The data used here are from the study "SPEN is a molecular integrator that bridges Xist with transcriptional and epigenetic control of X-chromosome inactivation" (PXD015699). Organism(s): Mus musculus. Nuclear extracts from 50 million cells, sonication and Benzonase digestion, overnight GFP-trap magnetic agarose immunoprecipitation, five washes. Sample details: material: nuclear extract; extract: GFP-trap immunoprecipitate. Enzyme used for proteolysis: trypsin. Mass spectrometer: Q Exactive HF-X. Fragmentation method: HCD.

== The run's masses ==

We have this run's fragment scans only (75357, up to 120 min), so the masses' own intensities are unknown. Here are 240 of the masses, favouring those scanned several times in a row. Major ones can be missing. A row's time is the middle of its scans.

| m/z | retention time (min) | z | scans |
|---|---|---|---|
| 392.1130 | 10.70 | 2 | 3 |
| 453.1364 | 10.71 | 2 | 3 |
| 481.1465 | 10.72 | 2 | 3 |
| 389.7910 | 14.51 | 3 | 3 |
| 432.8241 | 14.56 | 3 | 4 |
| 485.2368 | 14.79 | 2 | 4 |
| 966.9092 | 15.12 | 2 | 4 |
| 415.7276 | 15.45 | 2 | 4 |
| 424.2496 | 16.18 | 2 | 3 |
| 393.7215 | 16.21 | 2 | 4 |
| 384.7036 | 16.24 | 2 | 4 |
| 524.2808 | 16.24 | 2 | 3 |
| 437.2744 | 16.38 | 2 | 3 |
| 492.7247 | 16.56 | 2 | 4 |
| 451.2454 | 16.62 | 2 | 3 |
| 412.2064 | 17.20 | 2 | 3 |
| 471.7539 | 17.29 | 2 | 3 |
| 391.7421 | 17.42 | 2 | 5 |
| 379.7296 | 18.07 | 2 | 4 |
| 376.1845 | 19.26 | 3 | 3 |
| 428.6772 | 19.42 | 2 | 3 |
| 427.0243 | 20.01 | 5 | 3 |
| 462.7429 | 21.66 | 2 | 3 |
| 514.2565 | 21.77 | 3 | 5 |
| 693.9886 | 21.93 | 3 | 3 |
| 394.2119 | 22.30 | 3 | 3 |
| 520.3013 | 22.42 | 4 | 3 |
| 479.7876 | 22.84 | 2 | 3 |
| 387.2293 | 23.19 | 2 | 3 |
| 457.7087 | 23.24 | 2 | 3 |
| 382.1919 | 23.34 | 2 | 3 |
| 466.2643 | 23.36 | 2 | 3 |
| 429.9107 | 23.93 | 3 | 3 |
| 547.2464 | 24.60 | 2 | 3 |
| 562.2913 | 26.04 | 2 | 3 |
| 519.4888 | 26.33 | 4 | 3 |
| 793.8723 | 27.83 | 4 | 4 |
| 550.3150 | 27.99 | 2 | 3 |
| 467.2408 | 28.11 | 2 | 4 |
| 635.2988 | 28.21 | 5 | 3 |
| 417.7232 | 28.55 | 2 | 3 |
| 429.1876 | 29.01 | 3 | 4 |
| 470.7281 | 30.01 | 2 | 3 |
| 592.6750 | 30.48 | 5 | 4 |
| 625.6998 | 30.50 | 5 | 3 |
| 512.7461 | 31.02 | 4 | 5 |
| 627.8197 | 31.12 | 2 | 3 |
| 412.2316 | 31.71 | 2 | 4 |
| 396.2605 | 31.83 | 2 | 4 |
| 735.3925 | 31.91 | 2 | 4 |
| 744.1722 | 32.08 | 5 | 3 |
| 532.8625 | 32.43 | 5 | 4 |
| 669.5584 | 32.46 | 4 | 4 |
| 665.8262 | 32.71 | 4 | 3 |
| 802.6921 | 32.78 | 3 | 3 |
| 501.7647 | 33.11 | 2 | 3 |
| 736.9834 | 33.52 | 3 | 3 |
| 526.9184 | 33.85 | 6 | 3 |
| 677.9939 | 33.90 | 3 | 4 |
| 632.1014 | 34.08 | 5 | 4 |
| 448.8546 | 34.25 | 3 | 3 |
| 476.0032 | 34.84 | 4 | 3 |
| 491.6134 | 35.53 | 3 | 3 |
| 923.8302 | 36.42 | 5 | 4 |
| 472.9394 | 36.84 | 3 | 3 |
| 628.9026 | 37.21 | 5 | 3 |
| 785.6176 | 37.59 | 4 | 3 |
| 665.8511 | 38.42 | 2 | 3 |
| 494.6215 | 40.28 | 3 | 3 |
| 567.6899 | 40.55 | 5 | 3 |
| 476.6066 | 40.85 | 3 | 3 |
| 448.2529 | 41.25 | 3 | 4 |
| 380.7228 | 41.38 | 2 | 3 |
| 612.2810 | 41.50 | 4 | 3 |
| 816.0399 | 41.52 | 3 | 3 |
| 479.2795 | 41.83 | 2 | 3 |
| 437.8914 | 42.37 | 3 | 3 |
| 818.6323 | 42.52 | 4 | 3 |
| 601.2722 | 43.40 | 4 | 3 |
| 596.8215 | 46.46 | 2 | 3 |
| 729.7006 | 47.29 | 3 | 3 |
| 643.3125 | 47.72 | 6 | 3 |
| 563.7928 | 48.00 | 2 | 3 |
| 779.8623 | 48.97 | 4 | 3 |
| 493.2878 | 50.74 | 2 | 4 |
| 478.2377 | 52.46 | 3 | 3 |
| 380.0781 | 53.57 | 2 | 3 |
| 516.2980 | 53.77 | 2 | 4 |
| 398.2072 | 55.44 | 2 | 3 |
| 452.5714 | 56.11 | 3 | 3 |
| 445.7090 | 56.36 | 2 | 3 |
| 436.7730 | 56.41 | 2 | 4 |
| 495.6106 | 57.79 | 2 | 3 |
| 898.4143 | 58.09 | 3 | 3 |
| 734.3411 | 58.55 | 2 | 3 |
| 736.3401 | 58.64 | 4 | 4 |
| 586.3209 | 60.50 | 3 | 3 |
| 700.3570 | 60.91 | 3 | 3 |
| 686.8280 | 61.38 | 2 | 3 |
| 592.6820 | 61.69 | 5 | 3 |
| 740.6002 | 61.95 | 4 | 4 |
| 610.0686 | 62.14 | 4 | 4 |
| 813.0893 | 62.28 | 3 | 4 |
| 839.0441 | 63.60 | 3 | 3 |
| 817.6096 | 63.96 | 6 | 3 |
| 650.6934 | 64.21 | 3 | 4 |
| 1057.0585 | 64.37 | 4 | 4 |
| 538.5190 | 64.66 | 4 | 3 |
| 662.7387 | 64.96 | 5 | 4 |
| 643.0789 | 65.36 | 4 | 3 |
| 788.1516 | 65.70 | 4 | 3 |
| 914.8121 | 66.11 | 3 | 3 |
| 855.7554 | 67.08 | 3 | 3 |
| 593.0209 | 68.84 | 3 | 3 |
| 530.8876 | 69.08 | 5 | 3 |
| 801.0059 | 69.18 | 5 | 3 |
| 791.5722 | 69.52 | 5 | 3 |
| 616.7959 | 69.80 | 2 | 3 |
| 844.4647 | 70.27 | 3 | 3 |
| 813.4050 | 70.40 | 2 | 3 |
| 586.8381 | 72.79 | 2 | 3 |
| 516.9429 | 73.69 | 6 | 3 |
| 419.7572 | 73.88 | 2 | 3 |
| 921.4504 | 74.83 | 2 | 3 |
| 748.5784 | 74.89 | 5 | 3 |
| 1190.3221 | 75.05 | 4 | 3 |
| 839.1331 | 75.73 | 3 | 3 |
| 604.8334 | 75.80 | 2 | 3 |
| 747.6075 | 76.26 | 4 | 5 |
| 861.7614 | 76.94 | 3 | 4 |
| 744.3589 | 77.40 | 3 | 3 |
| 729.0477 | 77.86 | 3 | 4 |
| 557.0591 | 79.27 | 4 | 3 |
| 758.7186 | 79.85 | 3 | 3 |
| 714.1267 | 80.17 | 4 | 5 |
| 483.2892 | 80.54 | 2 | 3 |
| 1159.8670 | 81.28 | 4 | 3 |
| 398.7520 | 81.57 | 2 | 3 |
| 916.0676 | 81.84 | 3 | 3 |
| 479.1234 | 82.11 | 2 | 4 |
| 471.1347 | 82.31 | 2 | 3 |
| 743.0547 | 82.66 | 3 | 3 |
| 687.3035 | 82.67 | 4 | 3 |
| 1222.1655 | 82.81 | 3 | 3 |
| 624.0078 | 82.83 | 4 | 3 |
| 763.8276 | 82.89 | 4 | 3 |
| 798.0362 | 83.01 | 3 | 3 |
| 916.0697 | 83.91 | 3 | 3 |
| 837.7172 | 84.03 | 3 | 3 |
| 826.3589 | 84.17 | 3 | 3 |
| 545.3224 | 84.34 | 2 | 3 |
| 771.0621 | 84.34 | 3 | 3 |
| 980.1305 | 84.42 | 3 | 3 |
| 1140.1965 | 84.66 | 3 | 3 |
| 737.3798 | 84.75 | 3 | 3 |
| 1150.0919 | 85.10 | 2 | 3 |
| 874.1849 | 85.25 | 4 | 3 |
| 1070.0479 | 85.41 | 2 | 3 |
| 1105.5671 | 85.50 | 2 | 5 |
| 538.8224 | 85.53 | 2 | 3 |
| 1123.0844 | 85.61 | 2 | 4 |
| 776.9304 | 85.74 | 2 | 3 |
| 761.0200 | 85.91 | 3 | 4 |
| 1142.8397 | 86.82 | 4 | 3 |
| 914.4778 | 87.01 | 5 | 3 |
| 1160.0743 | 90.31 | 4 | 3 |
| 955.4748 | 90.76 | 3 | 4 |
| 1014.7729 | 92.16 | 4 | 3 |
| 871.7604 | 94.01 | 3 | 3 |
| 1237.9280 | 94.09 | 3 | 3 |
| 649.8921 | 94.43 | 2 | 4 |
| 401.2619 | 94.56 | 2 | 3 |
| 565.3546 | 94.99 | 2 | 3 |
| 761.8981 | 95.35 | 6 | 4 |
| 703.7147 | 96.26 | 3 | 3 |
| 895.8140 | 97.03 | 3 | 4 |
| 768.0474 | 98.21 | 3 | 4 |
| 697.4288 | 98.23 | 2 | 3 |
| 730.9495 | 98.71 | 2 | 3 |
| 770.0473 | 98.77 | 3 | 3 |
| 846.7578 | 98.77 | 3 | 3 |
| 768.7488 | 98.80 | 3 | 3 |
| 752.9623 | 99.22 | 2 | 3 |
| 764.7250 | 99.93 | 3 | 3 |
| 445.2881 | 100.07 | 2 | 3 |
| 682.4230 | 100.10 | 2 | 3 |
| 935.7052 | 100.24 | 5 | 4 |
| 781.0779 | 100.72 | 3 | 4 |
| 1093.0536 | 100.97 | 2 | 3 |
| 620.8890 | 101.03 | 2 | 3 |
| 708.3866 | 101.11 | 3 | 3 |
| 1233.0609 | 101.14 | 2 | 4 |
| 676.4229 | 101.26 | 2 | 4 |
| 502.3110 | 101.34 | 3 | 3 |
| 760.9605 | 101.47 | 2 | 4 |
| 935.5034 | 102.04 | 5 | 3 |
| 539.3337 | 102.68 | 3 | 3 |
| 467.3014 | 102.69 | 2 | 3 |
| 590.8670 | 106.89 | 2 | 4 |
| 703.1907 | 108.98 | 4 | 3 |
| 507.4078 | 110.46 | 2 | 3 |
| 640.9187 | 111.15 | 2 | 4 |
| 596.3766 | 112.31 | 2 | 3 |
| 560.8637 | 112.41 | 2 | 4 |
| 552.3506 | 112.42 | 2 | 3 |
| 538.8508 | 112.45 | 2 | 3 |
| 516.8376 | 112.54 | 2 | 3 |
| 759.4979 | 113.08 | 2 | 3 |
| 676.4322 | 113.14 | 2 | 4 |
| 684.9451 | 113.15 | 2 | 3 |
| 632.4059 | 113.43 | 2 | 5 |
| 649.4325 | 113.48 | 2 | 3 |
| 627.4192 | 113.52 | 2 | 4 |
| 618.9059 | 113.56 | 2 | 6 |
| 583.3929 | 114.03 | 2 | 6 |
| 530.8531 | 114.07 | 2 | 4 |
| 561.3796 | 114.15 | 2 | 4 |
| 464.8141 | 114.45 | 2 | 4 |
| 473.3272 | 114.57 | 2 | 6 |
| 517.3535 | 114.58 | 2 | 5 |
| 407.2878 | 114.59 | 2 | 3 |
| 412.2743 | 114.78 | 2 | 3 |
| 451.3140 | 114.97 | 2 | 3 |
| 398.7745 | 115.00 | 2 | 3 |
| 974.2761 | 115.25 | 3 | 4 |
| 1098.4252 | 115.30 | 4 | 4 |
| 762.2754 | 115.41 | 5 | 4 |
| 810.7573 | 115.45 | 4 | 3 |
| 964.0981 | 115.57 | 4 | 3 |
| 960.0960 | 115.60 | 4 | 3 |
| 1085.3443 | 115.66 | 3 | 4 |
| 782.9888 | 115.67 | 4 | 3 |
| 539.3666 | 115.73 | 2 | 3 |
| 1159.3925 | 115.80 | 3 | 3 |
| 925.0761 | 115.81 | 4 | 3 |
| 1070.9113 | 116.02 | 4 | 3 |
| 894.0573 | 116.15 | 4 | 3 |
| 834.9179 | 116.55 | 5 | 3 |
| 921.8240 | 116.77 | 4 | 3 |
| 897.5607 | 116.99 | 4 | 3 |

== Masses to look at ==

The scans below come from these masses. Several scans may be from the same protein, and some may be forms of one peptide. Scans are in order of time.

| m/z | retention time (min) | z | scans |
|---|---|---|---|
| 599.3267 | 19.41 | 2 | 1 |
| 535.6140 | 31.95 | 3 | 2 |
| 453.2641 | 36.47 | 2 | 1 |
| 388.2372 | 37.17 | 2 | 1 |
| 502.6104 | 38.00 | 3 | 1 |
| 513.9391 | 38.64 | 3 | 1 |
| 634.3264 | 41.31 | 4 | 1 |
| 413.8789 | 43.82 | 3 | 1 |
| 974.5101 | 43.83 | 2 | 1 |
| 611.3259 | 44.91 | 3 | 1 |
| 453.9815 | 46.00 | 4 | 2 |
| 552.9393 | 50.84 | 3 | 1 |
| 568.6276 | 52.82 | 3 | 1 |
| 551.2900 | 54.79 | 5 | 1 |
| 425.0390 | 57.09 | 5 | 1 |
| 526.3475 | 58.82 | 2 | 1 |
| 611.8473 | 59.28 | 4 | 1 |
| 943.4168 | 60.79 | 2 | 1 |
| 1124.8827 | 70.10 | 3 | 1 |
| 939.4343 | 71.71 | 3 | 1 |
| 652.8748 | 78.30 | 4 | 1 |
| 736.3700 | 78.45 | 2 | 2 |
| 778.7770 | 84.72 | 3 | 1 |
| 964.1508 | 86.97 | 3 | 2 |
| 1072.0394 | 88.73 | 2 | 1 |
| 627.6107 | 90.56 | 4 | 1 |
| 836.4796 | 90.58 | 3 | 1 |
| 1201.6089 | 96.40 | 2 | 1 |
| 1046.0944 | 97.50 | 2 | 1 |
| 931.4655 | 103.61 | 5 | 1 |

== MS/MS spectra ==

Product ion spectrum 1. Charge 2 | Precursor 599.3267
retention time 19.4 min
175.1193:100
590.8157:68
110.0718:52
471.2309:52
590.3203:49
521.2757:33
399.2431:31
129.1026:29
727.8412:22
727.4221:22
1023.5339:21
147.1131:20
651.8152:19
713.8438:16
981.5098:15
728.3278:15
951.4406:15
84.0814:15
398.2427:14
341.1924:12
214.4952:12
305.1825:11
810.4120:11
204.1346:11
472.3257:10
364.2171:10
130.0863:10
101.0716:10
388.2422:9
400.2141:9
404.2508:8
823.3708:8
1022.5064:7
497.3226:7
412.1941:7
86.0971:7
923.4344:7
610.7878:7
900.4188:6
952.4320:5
Leading candidate: AQRDPLEGRR
Assignment confidence: 0.90
Source protein: Pleckstrin homology domain-containing family A member 7 (Plekha7, Q3UIL6)
Matched peaks: 86.0971 imm(L/I), 101.0716 imm(Q), 175.1193 y1, 341.1924 b6++, 364.2171 y6++, 388.2422 y3, 471.2309 b4, 590.3203 p-H2O++, 590.8157 p-NH3++, 727.4221 y6, 810.4120 b7, 1023.5339 b9

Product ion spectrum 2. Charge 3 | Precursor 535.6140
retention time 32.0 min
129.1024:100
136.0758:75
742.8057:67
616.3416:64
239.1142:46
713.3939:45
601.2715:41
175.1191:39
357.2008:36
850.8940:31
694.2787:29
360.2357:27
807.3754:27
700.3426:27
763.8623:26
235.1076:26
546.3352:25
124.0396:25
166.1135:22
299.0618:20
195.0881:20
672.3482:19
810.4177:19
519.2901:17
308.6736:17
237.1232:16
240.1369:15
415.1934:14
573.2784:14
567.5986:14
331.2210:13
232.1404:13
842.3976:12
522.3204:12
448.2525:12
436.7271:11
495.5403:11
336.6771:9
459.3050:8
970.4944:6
Leading candidate: YTEKLQEPPASSVR
Assignment confidence: 0.90
Source protein: Cleavage and polyadenylation specificity factor subunit 1 (Cpsf1, Q9EPU4)
Matched peaks: 136.0758 imm(Y), 175.1191 y1, 237.1232 a2, 308.6736 y6++, 357.2008 y7++, 448.2525 y4, 519.2901 y5, 616.3416 y6, 713.3939 y7, 970.4944 y9

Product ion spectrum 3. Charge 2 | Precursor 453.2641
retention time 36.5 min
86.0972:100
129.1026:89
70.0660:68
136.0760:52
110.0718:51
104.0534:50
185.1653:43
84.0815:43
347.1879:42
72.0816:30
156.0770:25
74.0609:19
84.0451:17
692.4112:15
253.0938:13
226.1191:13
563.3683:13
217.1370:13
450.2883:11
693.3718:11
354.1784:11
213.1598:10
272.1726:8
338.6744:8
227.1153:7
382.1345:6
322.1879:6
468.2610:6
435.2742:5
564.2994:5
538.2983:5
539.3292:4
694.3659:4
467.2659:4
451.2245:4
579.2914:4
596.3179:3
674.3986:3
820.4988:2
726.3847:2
Leading candidate: no peptide assigned

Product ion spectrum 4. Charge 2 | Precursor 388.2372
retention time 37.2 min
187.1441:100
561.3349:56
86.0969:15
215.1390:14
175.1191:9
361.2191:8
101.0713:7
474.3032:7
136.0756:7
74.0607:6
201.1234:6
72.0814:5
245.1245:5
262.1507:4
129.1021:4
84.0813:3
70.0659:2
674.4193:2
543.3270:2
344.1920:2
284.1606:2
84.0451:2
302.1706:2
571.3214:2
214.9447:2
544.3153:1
Leading candidate: TLSLVSR
Assignment confidence: 0.99
Source protein: Cleavage and polyadenylation specificity factor subunit 1 (Cpsf1, Q9EPU4)
Matched peaks: 72.0814 imm(V), 74.0607 a1, 86.0969 imm(L/I), 175.1191 y1, 187.1441 a2, 201.1234 int. LS, 215.1390 b2, 245.1245 y2-NH3, 262.1507 y2, 284.1606 b3-H2O, 302.1706 b3, 344.1920 y3-NH3, 361.2191 y3, 474.3032 y4, 543.3270 y5-H2O, 561.3349 y5, 674.4193 y6

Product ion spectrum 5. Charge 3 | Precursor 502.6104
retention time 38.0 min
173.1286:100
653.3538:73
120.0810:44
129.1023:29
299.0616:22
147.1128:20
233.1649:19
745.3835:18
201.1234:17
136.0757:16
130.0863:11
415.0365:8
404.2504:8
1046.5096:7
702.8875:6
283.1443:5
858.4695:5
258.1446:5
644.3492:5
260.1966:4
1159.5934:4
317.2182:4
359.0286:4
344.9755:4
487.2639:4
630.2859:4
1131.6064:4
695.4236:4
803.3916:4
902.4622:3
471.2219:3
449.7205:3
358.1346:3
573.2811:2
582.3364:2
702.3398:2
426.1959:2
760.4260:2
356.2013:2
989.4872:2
Leading candidate: TVSLRSEETVSGLK
Assignment confidence: 0.99
Source protein: Cleavage and polyadenylation specificity factor subunit 1 (Cpsf1, Q9EPU4)
Matched peaks: 129.1023 y1-H2O, 130.0863 y1-NH3, 147.1128 y1, 173.1286 a2, 201.1234 b2, 258.1446 int. SGL, 260.1966 y2, 317.2182 y3, 404.2504 y4, 644.3492 y12-H2O++, 653.3538 y12++, 702.8875 y13++, 902.4622 b8

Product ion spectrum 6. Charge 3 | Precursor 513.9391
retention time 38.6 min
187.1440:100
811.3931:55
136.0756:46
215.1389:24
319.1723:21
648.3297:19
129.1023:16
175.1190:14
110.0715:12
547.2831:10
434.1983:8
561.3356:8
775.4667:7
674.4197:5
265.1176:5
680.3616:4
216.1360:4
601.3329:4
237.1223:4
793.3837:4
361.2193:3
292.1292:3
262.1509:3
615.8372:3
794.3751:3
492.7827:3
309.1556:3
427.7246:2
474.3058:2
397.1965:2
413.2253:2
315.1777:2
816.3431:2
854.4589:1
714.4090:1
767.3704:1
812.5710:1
Against scan 4, the neutral mass is about 764.34 Da heavier. The peaks in common include scan 4's y1, y2, y3, y4, y5 and y6.
Leading candidate: YQEESKTLSLVSR
Assignment confidence: 0.99
Source protein: Cleavage and polyadenylation specificity factor subunit 1 (Cpsf1, Q9EPU4)
Matched peaks: 136.0756 imm(Y), 175.1190 y1, 262.1509 y2, 292.1292 b2, 361.2193 y3, 474.3058 y4, 561.3356 y5, 615.8372 y11-H2O++, 674.4197 y6, 680.3616 y12-NH3++, 775.4667 y7

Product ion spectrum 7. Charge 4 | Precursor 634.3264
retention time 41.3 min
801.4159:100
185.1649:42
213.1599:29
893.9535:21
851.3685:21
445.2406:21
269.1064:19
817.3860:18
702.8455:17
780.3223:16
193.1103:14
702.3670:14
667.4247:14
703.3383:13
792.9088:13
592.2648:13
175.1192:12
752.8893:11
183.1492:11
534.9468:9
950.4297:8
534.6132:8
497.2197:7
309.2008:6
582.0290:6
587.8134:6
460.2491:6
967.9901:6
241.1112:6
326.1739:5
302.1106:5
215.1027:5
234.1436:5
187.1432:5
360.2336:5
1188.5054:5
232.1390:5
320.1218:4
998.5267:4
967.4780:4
Leading candidate: VLVDSSFGQPTTQGEVRKEEATR
Assignment confidence: 0.90
Source protein: Cleavage and polyadenylation specificity factor subunit 1 (Cpsf1, Q9EPU4)
Matched peaks: 175.1192 y1, 185.1649 a2, 213.1599 b2, 215.1027 int. VD, 445.2406 y7++, 534.6132 y14+++, 534.9468 y14+++ isotope, 587.8134 y10++, 702.3670 y12++, 752.8893 y13++, 792.9088 y14-NH3++, 801.4159 y14++, 893.9535 y16++

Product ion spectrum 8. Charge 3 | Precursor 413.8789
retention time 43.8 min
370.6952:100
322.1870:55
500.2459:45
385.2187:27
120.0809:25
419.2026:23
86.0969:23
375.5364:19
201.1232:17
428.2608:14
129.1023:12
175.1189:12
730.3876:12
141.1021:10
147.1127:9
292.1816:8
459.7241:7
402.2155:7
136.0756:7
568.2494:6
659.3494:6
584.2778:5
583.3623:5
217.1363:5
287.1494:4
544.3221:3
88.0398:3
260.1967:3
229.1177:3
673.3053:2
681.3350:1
Leading candidate: DLRDFRDFR
Assignment confidence: 0.99
Source protein: Nuclear receptor coactivator 5 (Ncoa5, Q91W39)
Matched peaks: 86.0969 imm(L/I), 88.0398 a1, 120.0809 imm(F), 175.1189 y1, 201.1232 a2, 229.1177 b2, 322.1870 y2, 370.6952 y5++, 375.5364 y8+++, 385.2187 b3, 402.2155 b6++, 419.2026 y3-H2O, 459.7241 b7++, 500.2459 b4

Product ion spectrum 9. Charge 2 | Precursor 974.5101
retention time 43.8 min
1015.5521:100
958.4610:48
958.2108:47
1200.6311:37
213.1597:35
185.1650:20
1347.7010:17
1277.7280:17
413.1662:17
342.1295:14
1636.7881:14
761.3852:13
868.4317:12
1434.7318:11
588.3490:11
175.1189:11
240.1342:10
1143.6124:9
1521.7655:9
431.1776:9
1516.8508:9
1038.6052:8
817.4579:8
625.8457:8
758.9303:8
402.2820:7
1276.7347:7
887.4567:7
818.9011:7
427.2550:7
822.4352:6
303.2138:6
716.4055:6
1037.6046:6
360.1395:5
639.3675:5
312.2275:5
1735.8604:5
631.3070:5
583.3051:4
Leading candidate: VLVDSSFGQPTTQGEVRK
Assignment confidence: 0.99
Source protein: Cleavage and polyadenylation specificity factor subunit 1 (Cpsf1, Q9EPU4)
Matched peaks: 185.1650 a2, 213.1597 b2, 303.2138 y2, 312.2275 b3, 402.2820 y3, 427.2550 b4, 583.3051 b6-H2O, 588.3490 y5, 716.4055 y6, 761.3852 y14++, 817.4579 y7, 818.9011 y15++, 868.4317 y16++, 1015.5521 y9, 1143.6124 y10, 1200.6311 y11, 1347.7010 y12, 1434.7318 y13, 1521.7655 y14, 1636.7881 y15, 1735.8604 y16

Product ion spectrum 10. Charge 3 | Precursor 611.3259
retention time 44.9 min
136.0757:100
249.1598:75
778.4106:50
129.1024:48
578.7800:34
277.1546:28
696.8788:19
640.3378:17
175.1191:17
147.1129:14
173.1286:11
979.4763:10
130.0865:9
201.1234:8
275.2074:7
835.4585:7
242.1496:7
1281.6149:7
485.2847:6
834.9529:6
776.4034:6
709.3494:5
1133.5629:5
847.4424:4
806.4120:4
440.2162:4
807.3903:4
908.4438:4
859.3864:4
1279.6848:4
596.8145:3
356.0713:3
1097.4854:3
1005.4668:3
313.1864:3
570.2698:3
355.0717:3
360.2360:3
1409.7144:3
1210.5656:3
Leading candidate: YLYLSTMERSELAKK
Assignment confidence: 0.99
Source protein: Cleavage and polyadenylation specificity factor subunit 1 (Cpsf1, Q9EPU4)
Matched peaks: 129.1024 y1-H2O, 130.0865 y1-NH3, 136.0757 imm(Y), 147.1129 y1, 173.1286 int. LS-CO, 201.1234 int. LS, 249.1598 a2, 275.2074 y2, 277.1546 b2, 440.2162 b3, 640.3378 b5, 696.8788 y12++, 778.4106 y13++, 834.9529 y14++, 835.4585 y14++ isotope

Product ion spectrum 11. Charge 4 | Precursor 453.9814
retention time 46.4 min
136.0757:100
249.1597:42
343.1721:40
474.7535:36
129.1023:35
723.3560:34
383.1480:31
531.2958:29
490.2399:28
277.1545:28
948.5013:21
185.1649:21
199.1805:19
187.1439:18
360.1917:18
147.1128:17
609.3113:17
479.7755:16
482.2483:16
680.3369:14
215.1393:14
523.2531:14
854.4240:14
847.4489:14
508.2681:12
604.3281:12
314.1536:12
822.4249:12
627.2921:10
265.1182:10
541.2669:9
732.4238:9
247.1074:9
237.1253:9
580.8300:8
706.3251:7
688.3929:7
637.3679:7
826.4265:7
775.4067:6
Leading candidate: RADFHVGAHVNTFWR
Assignment confidence: 0.99
Source protein: Cleavage and polyadenylation specificity factor subunit 1 (Cpsf1, Q9EPU4)
Matched peaks: 314.1536 b5++, 343.1721 b3, 490.2399 b4, 508.2681 y3, 609.3113 y4, 627.2921 b5, 706.3251 y5-NH3, 723.3560 y5, 822.4249 y6, 826.4265 a8, 854.4240 b8
Looks chimeric with: YLYTLVITDKEKAEK [z=4] - 147.1128 y1, 277.1545 b2, 541.2669 b4, 604.3281 y5, 732.4238 y6, 847.4489 y7, 948.5013 y8

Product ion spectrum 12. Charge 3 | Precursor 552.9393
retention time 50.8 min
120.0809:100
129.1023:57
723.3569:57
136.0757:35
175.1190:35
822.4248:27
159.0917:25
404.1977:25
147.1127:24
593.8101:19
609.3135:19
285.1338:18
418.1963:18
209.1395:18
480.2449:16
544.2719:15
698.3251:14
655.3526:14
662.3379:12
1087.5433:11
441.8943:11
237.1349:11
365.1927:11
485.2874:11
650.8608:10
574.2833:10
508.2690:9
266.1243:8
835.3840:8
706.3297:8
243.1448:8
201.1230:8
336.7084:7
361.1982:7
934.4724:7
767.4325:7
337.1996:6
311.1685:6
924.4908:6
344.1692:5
Relative to scan 11, this peptide measures about 156.10 Da lighter. The peaks in common include scan 11's y3, y4, y5 and y6. Moved by the same mass: scan 11's b8 to 698.3251 (b7 here).
Leading candidate: ADFHVGAHVNTFWR
Assignment confidence: 0.99
Source protein: Cleavage and polyadenylation specificity factor subunit 1 (Cpsf1, Q9EPU4)
Matched peaks: 120.0809 imm(F), 159.0917 imm(W), 175.1190 y1, 209.1395 int. HV-CO, 237.1349 int. HV, 266.1243 int. GAH, 285.1338 int. FH, 344.1692 y2-NH3, 361.1982 y2, 365.1927 int. HVGA, 418.1963 b8++, 441.8943 y11+++, 480.2449 y7++, 508.2690 y3, 544.2719 y9++, 593.8101 y10++, 609.3135 y4, 662.3379 y11++, 698.3251 b7, 706.3297 y5-NH3, 723.3569 y5, 822.4248 y6, 835.3840 b8, 1087.5433 y9

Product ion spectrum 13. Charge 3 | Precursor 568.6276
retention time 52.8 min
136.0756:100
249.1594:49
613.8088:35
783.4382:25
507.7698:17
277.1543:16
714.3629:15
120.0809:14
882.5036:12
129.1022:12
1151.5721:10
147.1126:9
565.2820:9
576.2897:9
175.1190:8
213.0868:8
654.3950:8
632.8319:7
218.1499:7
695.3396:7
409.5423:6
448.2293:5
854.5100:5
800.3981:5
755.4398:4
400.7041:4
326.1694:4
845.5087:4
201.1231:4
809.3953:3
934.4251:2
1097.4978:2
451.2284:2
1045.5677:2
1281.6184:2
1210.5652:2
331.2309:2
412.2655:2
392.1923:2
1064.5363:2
Against scan 10, this peptide measures about 128.09 Da lighter. The peaks in common include scan 10's b2 and y1. Moved by the same mass, divided by the ion's charge: that scan's y12++ to 632.8319 (y11++ here), y13++ to 714.3629 (y12++ here).
Leading candidate: YLYLSTMERSELAK
Assignment confidence: 0.99
Source protein: Cleavage and polyadenylation specificity factor subunit 1 (Cpsf1, Q9EPU4)
Matched peaks: 129.1022 y1-H2O, 136.0756 imm(Y), 147.1126 y1, 201.1231 y2-NH3, 218.1499 y2, 249.1594 a2, 277.1543 b2, 331.2309 y3, 576.2897 y10++, 632.8319 y11++, 714.3629 y12++, 1064.5363 y9, 1151.5721 y10
Looks chimeric with: LRAALEEVYPDLTPEENRR [z=4] - 175.1190 y1, 412.2655 b4, 654.3950 b6, 783.4382 b7, 800.3981 y6, 882.5036 b8, 1045.5677 b9

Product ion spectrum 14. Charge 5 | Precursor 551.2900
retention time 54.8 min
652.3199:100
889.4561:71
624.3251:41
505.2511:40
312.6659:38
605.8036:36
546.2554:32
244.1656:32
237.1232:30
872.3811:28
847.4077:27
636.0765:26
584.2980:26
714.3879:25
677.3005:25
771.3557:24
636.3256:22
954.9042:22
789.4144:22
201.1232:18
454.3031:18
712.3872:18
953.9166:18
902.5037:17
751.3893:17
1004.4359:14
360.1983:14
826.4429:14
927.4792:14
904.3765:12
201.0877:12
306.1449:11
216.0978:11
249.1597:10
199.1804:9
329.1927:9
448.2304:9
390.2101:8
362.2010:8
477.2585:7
Leading candidate: LVVLPFRRESLAEEHEGLMGEGQR
Assignment confidence: 0.60
Alternative assignments: something unlisted (prob. 0.40)
Source protein: Cleavage and polyadenylation specificity factor subunit 1 (Cpsf1, Q9EPU4), if the peptide is right
Matched peaks: 360.1983 y3, 546.2554 y5, 677.3005 y6, 847.4077 y8

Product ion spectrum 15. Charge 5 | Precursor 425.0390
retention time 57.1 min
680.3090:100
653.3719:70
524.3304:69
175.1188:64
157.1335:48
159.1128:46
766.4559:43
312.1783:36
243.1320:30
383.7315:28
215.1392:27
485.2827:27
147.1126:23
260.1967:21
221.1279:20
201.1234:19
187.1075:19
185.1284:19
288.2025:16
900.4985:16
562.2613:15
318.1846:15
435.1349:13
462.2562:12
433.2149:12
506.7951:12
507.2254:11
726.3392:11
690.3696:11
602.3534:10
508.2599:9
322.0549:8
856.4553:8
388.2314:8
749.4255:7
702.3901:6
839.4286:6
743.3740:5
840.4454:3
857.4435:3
Leading candidate: ALKENKDQLESVLEVLHR
Assignment confidence: 0.90
Source protein: Pleckstrin homology domain-containing family A member 7 (Plekha7, Q3UIL6)
Matched peaks: 157.1335 a2, 159.1128 int. SV-CO, 175.1188 y1, 185.1284 b2, 187.1075 int. SV, 215.1392 int. LE-CO, 243.1320 int. LE, 312.1783 y2, 383.7315 y6++, 524.3304 y4, 653.3719 y5, 749.4255 y6-NH3, 766.4559 y6

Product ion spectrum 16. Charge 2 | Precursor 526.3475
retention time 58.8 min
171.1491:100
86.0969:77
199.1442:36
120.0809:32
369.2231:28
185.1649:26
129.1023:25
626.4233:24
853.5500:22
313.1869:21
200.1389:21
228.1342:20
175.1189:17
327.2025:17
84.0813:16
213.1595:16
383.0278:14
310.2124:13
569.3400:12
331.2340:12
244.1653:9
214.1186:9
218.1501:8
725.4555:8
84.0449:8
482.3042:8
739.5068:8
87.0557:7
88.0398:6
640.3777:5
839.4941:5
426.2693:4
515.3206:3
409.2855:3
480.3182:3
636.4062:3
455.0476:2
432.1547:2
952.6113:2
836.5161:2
Leading candidate: VVNIVPVIAK
Assignment confidence: 0.99
Source protein: Septin-9 (Septin9, Q80UG5)
Matched peaks: 84.0813 imm(K-NH3), 86.0969 imm(L/I), 87.0557 imm(N), 129.1023 y1-H2O, 171.1491 a2, 185.1649 int. IV-CO, 199.1442 b2, 200.1389 y2-H2O, 213.1595 int. IV, 214.1186 int. VN, 218.1501 y2, 228.1342 int. NI, 310.2124 int. IVP, 313.1869 b3, 327.2025 int. VNI, 331.2340 y3, 426.2693 b4, 626.4233 y6, 739.5068 y7, 836.5161 y8-NH3, 853.5500 y8, 952.6113 y9

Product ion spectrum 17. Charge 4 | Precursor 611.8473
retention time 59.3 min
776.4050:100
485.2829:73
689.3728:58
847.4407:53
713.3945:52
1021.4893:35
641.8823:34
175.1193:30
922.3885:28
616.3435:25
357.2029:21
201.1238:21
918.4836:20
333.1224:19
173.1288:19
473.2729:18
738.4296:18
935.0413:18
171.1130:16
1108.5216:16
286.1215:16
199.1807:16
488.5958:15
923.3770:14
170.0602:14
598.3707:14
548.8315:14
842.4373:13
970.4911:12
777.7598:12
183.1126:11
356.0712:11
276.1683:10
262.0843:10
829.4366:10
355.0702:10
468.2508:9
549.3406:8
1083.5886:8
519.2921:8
Leading candidate: LGNSLLLKYTEKLQEPPASSVR as its M+1 isotope
Assignment confidence: 0.85
Alternative assignments: something unlisted (prob. 0.15)
Source protein: Cleavage and polyadenylation specificity factor subunit 1 (Cpsf1, Q9EPU4)
Matched peaks: 171.1130 b2, 175.1193 y1, 357.2029 y7++, 468.2508 b5-NH3, 519.2921 y5, 616.3435 y6, 713.3945 y7, 842.4373 y8, 970.4911 y9, 1083.5886 y10

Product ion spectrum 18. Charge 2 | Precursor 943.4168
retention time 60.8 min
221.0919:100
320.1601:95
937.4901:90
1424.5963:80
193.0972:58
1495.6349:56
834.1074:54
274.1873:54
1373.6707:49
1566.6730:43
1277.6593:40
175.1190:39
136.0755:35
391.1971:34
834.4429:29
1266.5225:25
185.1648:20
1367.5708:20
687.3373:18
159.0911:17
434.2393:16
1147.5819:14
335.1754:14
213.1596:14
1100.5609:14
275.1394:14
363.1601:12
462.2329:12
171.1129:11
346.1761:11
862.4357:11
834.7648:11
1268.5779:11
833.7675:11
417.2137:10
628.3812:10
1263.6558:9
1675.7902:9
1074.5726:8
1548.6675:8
Leading candidate: GYVAAGTCLM[Oxidation]QGE[Dehydrated]EVTCR
Assignment confidence: 0.15
Alternative assignments: GYVAAGTCLM[Oxidation]QGEE[Dehydrated]VTCR (prob. 0.15); GYVAAGTCLM[Oxidation]QGEEVT[Dehydrated]CR (prob. 0.10); something unlisted (prob. 0.60)
Localization is not certain.
Source protein: Cleavage and polyadenylation specificity factor subunit 1 (Cpsf1, Q9EPU4), if the peptide is right
Matched peaks for the leading candidate: 136.0755 imm(Y), 171.1129 int. VA, 175.1190 y1, 193.0972 a2, 221.0919 b2, 320.1601 b3, 391.1971 b4, 434.2393 a5, 462.2329 b5, 1266.5225 y11, 1367.5708 y12, 1424.5963 y13, 1495.6349 y14, 1548.6675 y15-H2O, 1566.6730 y15

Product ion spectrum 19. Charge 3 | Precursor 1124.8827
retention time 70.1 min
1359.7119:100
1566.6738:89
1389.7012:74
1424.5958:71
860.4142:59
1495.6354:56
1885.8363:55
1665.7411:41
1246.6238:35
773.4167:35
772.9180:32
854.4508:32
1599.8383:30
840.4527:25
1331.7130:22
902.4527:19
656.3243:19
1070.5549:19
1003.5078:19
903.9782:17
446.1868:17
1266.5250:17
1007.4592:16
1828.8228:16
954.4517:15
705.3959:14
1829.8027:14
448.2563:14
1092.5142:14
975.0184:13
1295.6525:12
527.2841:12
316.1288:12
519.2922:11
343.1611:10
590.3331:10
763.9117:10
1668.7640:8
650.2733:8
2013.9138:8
Leading candidate: TVSLRSEETVSGLKGYVAAGTCLM[Oxidation]QGE[Dehydrated]EVTCR
Assignment confidence: 0.15
Alternative assignments: TVSLRSEETVSGLKGYVAAGTCLM[Oxidation]QGEE[Dehydrated]VTCR (prob. 0.15); TVSLRSEETVSGLKGYVAAGTCLM[Oxidation]QGEEVT[Dehydrated]CR (prob. 0.10); something unlisted (prob. 0.60)
Localization is not certain.
Source protein: Cleavage and polyadenylation specificity factor subunit 1 (Cpsf1, Q9EPU4), if the peptide is right
Matched peaks for the leading candidate: 448.2563 int. KGYV, 763.9117 b15-H2O++, 772.9180 b15++, 773.4167 b7, 854.4508 b16++, 902.4527 b8, 903.9782 b17++, 975.0184 b19++, 1003.5078 b9, 1007.4592 y19++, 1092.5142 y21++, 1246.6238 b12, 1266.5250 y11, 1331.7130 a13, 1359.7119 b13, 1424.5958 y13, 1495.6354 y14, 1566.6738 y15, 1665.7411 y16, 1828.8228 y17, 1885.8363 y18, 2013.9138 y19

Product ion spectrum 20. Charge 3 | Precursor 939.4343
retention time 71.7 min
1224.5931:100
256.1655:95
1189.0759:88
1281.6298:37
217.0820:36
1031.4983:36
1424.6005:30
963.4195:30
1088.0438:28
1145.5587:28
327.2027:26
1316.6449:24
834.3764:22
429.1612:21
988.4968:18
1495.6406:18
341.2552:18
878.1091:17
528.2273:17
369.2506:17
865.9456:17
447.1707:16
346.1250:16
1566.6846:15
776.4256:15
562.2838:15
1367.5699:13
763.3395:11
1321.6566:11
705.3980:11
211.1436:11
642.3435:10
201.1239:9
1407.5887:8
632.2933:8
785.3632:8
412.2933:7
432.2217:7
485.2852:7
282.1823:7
Leading candidate: SEETVSGLKGYVAAGTCLM[Oxidation]QGE[Dehydrated]EVTCR
Assignment confidence: 0.10
Alternative assignments: SEETVSGLKGYVAAGTCLM[Oxidation]QGEE[Dehydrated]VTCR (prob. 0.10); SEETVSGLKGYVAAGT[Dehydrated]CLM[Oxidation]QGEEVTCR (prob. 0.10); SEETVSGLKGYVAAGTCLM[Oxidation]QGEEVT[Dehydrated]CR (prob. 0.10); something unlisted (prob. 0.60)
Localization is not certain.
Source protein: Cleavage and polyadenylation specificity factor subunit 1 (Cpsf1, Q9EPU4), if the peptide is right
Matched peaks for the leading candidate: 217.0820 b2, 346.1250 b3, 429.1612 b4-H2O, 447.1707 b4, 528.2273 b5-H2O, 785.3632 b8-H2O, 988.4968 b10, 1321.6566 b13, 1367.5699 y12, 1407.5887 y13-NH3, 1424.6005 y13, 1495.6406 y14, 1566.6846 y15

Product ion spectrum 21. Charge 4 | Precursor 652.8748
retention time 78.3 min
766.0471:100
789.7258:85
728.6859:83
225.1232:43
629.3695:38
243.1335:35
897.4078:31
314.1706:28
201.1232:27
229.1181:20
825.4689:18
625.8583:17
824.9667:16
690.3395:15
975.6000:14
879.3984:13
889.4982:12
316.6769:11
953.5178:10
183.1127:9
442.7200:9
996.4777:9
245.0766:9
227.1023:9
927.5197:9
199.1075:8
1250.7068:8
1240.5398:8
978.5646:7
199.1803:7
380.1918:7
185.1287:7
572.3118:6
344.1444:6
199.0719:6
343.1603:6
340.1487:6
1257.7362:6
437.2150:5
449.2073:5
Leading candidate: ILIMDVIEVVPEPGQPLTKNKFK
Assignment confidence: 0.60
Alternative assignments: something unlisted (prob. 0.40)
Source protein: Cleavage and polyadenylation specificity factor subunit 1 (Cpsf1, Q9EPU4), if the peptide is right
Matched peaks: 199.1803 a2, 629.3695 y11++, 927.5197 b8, 975.6000 y8, 1257.7362 y11

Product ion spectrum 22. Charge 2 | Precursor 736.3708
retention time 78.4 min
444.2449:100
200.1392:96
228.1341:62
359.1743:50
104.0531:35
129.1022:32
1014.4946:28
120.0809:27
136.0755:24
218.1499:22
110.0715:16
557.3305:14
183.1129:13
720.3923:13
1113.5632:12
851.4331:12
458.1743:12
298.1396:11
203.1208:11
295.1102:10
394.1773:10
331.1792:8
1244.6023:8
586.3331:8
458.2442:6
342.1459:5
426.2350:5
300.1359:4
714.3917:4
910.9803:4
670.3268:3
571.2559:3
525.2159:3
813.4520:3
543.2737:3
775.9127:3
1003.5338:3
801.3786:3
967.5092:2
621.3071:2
Leading candidate: NLMVYMYLPEAK
Assignment confidence: 0.99
Source protein: Cleavage and polyadenylation specificity factor subunit 1 (Cpsf1, Q9EPU4)
Matched peaks: 104.0531 imm(M), 129.1022 y1-H2O, 136.0755 imm(Y), 200.1392 a2, 218.1499 y2, 228.1341 b2, 295.1102 int. YM, 298.1396 int. PEA, 331.1792 a3, 342.1459 b3-NH3, 359.1743 b3, 394.1773 int. MVY, 426.2350 y4-H2O, 444.2449 y4, 458.1743 int. YMY, 458.2442 b4, 525.2159 int. MVYM, 557.3305 y5, 571.2559 int. YMYL, 621.3071 b5, 720.3923 y6, 851.4331 y7, 1014.4946 y8, 1113.5632 y9, 1244.6023 y10

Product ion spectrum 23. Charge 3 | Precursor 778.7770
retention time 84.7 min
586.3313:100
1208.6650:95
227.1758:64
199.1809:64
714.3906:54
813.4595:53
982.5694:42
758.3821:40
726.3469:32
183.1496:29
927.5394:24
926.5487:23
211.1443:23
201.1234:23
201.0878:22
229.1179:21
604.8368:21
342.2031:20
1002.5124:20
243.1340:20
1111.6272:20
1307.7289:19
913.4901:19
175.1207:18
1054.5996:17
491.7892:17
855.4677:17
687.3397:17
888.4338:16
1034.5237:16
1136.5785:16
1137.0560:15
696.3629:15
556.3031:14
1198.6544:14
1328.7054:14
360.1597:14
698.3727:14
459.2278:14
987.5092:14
Leading candidate: ILIMDVIEVVPEPGQPLTKNK as its M+1 isotope
Assignment confidence: 0.90
Source protein: Cleavage and polyadenylation specificity factor subunit 1 (Cpsf1, Q9EPU4)
Matched peaks: 183.1496 int. PL-CO, 199.1809 a2, 201.1234 int. EV-CO, 211.1443 int. PL, 227.1758 b2, 229.1179 int. EV, 243.1340 int. IE, 342.2031 y6-NH3++, 360.1597 int. IMD, 459.2278 int. IMDV, 491.7892 y9++, 556.3031 y10++, 586.3313 b5, 604.8368 y11++, 927.5394 b8, 982.5694 y9, 1111.6272 y10, 1208.6650 y11, 1307.7289 y12

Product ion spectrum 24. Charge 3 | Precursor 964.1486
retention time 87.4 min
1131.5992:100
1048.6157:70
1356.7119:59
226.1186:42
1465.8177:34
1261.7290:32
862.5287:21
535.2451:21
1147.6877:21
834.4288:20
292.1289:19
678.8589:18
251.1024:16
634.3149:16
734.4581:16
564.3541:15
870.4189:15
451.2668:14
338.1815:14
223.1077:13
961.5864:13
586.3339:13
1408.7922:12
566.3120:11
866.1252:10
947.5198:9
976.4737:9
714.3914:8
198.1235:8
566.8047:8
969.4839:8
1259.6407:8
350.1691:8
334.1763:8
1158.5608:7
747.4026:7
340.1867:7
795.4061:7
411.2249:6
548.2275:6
Leading candidate: SYVSEPELASLSGDVPQPSLSLVGSESR
Assignment confidence: 0.90
Source protein: Pleckstrin homology domain-containing family A member 7 (Plekha7, Q3UIL6)
Matched peaks: 198.1235 int. PQ-CO, 223.1077 a2, 226.1186 int. PQ, 251.1024 b2, 340.1867 int. PEL, 350.1691 b3, 411.2249 int. PELA, 535.2451 y5, 548.2275 b5-H2O, 566.3120 y11++, 634.3149 y6, 678.8589 y13++, 747.4026 y7, 834.4288 y8, 947.5198 y9, 976.4737 b9, 1131.5992 y11, 1158.5608 b11-H2O, 1259.6407 y12, 1356.7119 y13
Looks chimeric with: GLYQGFNVSVQGIIIYR [z=2] - 334.1763 b3, 338.1815 y2, 451.2668 y3, 564.3541 y4, 734.4581 y6, 961.5864 y8, 1048.6157 y9, 1147.6877 y10, 1261.7290 y11, 1408.7922 y12, 1465.8177 y13

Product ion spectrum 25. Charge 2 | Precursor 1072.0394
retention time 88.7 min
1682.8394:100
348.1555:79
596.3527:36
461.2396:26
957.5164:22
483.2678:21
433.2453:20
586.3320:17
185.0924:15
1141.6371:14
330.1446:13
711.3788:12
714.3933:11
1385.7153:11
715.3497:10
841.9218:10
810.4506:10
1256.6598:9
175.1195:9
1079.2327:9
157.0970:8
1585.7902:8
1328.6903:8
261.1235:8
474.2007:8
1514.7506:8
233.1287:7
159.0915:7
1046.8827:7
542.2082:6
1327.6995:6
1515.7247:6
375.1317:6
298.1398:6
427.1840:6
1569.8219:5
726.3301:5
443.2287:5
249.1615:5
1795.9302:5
Leading candidate: SPYLPAEEDALFVDLPGGPR
Assignment confidence: 0.99
Source protein: Pleckstrin homology domain-containing family A member 7 (Plekha7, Q3UIL6)
Matched peaks: 157.0970 a2, 175.1195 y1, 185.0924 b2, 233.1287 int. PY-CO, 261.1235 int. PY, 298.1398 int. PAE, 330.1446 b3-H2O, 348.1555 b3, 427.1840 int. PAEE, 433.2453 a4, 443.2287 b4-H2O, 461.2396 b4, 483.2678 y5, 542.2082 int. PAEED, 596.3527 y6, 711.3788 y7, 810.4506 y8, 841.9218 y16++, 957.5164 y9, 1141.6371 y11, 1256.6598 y12, 1385.7153 y13, 1514.7506 y14, 1585.7902 y15, 1682.8394 y16, 1795.9302 y17

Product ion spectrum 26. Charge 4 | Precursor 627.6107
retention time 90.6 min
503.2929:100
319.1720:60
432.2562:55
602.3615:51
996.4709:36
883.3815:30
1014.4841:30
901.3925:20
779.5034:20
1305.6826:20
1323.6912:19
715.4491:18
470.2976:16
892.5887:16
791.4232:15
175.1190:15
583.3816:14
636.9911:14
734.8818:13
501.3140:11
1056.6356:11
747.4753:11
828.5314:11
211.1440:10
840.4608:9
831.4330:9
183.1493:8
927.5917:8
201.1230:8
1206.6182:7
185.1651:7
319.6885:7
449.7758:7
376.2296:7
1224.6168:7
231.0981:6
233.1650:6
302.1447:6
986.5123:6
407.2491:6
Leading candidate: EEATRQGELPLVKEVLLVALGSR
Assignment confidence: 0.99
Source protein: Cleavage and polyadenylation specificity factor subunit 1 (Cpsf1, Q9EPU4)
Matched peaks: 175.1190 y1, 183.1493 int. LP-CO, 211.1440 int. LP, 231.0981 a2, 302.1447 y3-NH3, 319.1720 y3, 432.2562 y4, 470.2976 int. LVKE, 503.2929 y5, 602.3615 y6, 715.4491 y7, 747.4753 y14++, 828.5314 y8, 840.4608 b15++, 883.3815 b8-H2O, 901.3925 b8, 927.5917 y9, 996.4709 b9-H2O, 1014.4841 b9, 1056.6356 y10, 1206.6182 b11-H2O, 1224.6168 b11, 1305.6826 b12-H2O, 1323.6912 b12

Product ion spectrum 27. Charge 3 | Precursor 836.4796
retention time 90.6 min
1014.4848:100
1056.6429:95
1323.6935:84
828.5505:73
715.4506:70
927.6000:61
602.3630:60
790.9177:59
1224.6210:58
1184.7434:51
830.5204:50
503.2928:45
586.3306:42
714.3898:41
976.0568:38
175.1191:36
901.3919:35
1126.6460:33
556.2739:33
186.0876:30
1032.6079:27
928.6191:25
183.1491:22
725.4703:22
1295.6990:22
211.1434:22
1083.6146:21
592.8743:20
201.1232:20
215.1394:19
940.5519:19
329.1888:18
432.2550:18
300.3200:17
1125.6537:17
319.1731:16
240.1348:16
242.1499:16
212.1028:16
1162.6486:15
Same neutral mass as scan 26, in a different charge state and at about the same time. Recurring here: scan 26's y1, y3, y4, y5, y6, y7, y9 and y10.
Leading candidate: EEATRQGELPLVKEVLLVALGSR
Assignment confidence: 0.99
Source protein: Cleavage and polyadenylation specificity factor subunit 1 (Cpsf1, Q9EPU4)
Matched peaks: 175.1191 y1, 183.1491 int. LP-CO, 186.0876 int. QG, 211.1434 int. LP, 242.1499 int. ALG, 319.1731 y3, 432.2550 y4, 503.2928 y5, 556.2739 b10++, 592.8743 y11++, 602.3630 y6, 715.4506 y7, 790.9177 b14++, 927.6000 y9, 1014.4848 b9, 1056.6429 y10, 1184.7434 y11, 1224.6210 b11, 1295.6990 a12, 1323.6935 b12

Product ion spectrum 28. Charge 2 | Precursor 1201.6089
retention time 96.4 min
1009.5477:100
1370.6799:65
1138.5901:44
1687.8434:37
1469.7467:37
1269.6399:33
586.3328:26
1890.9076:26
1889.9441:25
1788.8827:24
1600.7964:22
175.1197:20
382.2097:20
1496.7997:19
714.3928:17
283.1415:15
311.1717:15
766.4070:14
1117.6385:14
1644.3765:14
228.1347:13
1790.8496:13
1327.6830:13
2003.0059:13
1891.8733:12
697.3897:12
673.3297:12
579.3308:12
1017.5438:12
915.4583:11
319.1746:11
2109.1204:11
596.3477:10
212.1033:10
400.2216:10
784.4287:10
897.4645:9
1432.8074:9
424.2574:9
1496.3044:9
Leading candidate: AAASVLTTSMVTMEPGYLFLGSR
Assignment confidence: 0.99
Source protein: Cleavage and polyadenylation specificity factor subunit 1 (Cpsf1, Q9EPU4)
Matched peaks: 175.1197 y1, 283.1415 b4-H2O, 319.1746 y3, 382.2097 b5-H2O, 400.2216 b5, 579.3308 y5, 596.3477 b7-H2O, 697.3897 b8-H2O, 784.4287 b9-H2O, 915.4583 b10-H2O, 1009.5477 y9, 1138.5901 y10, 1269.6399 y11, 1370.6799 y12, 1469.7467 y13, 1600.7964 y14, 1687.8434 y15, 1788.8827 y16, 1889.9441 y17, 2003.0059 y18

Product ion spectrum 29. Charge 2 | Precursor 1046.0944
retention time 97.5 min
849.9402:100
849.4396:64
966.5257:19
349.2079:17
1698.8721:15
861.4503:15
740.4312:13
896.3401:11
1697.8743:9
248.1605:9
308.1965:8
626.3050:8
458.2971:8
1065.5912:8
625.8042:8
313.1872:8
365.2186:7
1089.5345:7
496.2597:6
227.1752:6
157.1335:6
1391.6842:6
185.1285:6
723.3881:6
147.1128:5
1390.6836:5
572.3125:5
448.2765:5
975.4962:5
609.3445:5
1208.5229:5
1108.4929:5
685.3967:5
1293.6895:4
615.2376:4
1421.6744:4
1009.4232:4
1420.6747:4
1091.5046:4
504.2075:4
Leading candidate: ILIMDVIEVVPEPGQPLTK
Assignment confidence: 0.99
Source protein: Cleavage and polyadenylation specificity factor subunit 1 (Cpsf1, Q9EPU4)
Matched peaks: 147.1128 y1, 227.1752 b2, 248.1605 y2, 458.2971 y4, 685.3967 b6, 740.4312 y7, 966.5257 y9, 1065.5912 y10

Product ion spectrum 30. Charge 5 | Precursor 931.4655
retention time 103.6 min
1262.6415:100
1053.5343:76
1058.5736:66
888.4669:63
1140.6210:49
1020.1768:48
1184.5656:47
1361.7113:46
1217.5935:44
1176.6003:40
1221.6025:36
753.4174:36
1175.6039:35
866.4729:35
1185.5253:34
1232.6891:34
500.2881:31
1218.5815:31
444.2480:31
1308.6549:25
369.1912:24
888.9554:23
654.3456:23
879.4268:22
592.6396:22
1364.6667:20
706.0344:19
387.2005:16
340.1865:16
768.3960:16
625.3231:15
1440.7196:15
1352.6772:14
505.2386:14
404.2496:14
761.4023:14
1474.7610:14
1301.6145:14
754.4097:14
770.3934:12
Leading candidate: DAKPLEVYSVDFMVDNAQLGFLVSDRDRNLMVYMYLPEAK as its M+1 isotope
Assignment confidence: 0.55
Alternative assignments: something unlisted (prob. 0.45)
Source protein: Cleavage and polyadenylation specificity factor subunit 1 (Cpsf1, Q9EPU4), if the peptide is right
Matched peaks: 340.1865 int. PLE, 444.2480 y4, 654.3456 b6, 753.4174 b7, 1020.1768 y26+++, 1217.5935 b11, 1218.5815 b22-NH3++, 1221.6025 y20-H2O++, 1364.6667 b12

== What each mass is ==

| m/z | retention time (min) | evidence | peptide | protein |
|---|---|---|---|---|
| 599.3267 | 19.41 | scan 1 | AQRDPLEGRR | Plekha7 |
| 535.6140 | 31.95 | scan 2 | YTEKLQEPPASSVR | Cpsf1 |
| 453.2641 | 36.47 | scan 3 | unassigned | - |
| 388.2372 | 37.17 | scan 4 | TLSLVSR | Cpsf1 |
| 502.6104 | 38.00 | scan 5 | TVSLRSEETVSGLK | Cpsf1 |
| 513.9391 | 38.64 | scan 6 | YQEESKTLSLVSR | Cpsf1 |
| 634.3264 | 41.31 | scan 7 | VLVDSSFGQPTTQGEVRKEEATR | Cpsf1 |
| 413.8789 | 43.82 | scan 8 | DLRDFRDFR | Ncoa5 |
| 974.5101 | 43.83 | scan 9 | VLVDSSFGQPTTQGEVRK | Cpsf1 |
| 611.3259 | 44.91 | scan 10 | YLYLSTMERSELAKK | Cpsf1 |
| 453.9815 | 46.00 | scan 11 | RADFHVGAHVNTFWR | Cpsf1 |
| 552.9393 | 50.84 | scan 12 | ADFHVGAHVNTFWR | Cpsf1 |
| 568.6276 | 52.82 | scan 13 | YLYLSTMERSELAK | Cpsf1 |
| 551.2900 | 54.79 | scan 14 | LVVLPFRRESLAEEHEGLMGEGQR (uncertain) | Cpsf1, if the peptide is right |
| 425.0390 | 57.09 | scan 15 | ALKENKDQLESVLEVLHR | Plekha7 |
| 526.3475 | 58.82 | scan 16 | VVNIVPVIAK | Septin9 |
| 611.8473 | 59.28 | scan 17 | LGNSLLLKYTEKLQEPPASSVR as its M+1 isotope | Cpsf1 |
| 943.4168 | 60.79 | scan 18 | GYVAAGTCLM[Oxidation]QGE[Dehydrated]EVTCR (only a guess) | Cpsf1, if the peptide is right |
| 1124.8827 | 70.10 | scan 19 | TVSLRSEETVSGLKGYVAAGTCLM[Oxidation]QGE[Dehydrated]EVTCR (only a guess) | Cpsf1, if the peptide is right |
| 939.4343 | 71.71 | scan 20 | SEETVSGLKGYVAAGTCLM[Oxidation]QGE[Dehydrated]EVTCR (only a guess) | Cpsf1, if the peptide is right |
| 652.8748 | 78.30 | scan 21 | ILIMDVIEVVPEPGQPLTKNKFK (uncertain) | Cpsf1, if the peptide is right |
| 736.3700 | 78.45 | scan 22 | NLMVYMYLPEAK | Cpsf1 |
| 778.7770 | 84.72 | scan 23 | ILIMDVIEVVPEPGQPLTKNK as its M+1 isotope | Cpsf1 |
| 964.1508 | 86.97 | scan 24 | SYVSEPELASLSGDVPQPSLSLVGSESR | Plekha7 |
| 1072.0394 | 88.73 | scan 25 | SPYLPAEEDALFVDLPGGPR | Plekha7 |
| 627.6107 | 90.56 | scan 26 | EEATRQGELPLVKEVLLVALGSR | Cpsf1 |
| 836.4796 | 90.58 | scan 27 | EEATRQGELPLVKEVLLVALGSR | Cpsf1 |
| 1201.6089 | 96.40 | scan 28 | AAASVLTTSMVTMEPGYLFLGSR | Cpsf1 |
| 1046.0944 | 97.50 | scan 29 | ILIMDVIEVVPEPGQPLTK | Cpsf1 |
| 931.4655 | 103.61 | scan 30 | DAKPLEVYSVDFMVDNAQLGFLVSDRDRNLMVYMYLPEAK as its M+1 isotope (uncertain) | Cpsf1, if the peptide is right |

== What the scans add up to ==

- Scans 1, 15, 24 and 25: 4 peptides of Pleckstrin homology domain-containing family A member 7 (Plekha7, Q3UIL6). These scans cover residues 346-355, 362-381, 711-728 and 980-1007 of its 1118 residues.
- Scans 2, 4, 5, 6, 7, 9, 10, 11, 12, 13, 17, 22, 23, 26, 27, 28 and 29: 16 peptides of Cleavage and polyadenylation specificity factor subunit 1 (Cpsf1, Q9EPU4). These scans cover residues 365-409, 815-855, 1103-1116, 1137-1157, 1234-1246, 1275-1286, 1297-1311 and 1405-1419 of its 1441 residues. Scans 14, 18, 19, 20, 21 and 30 may belong here too.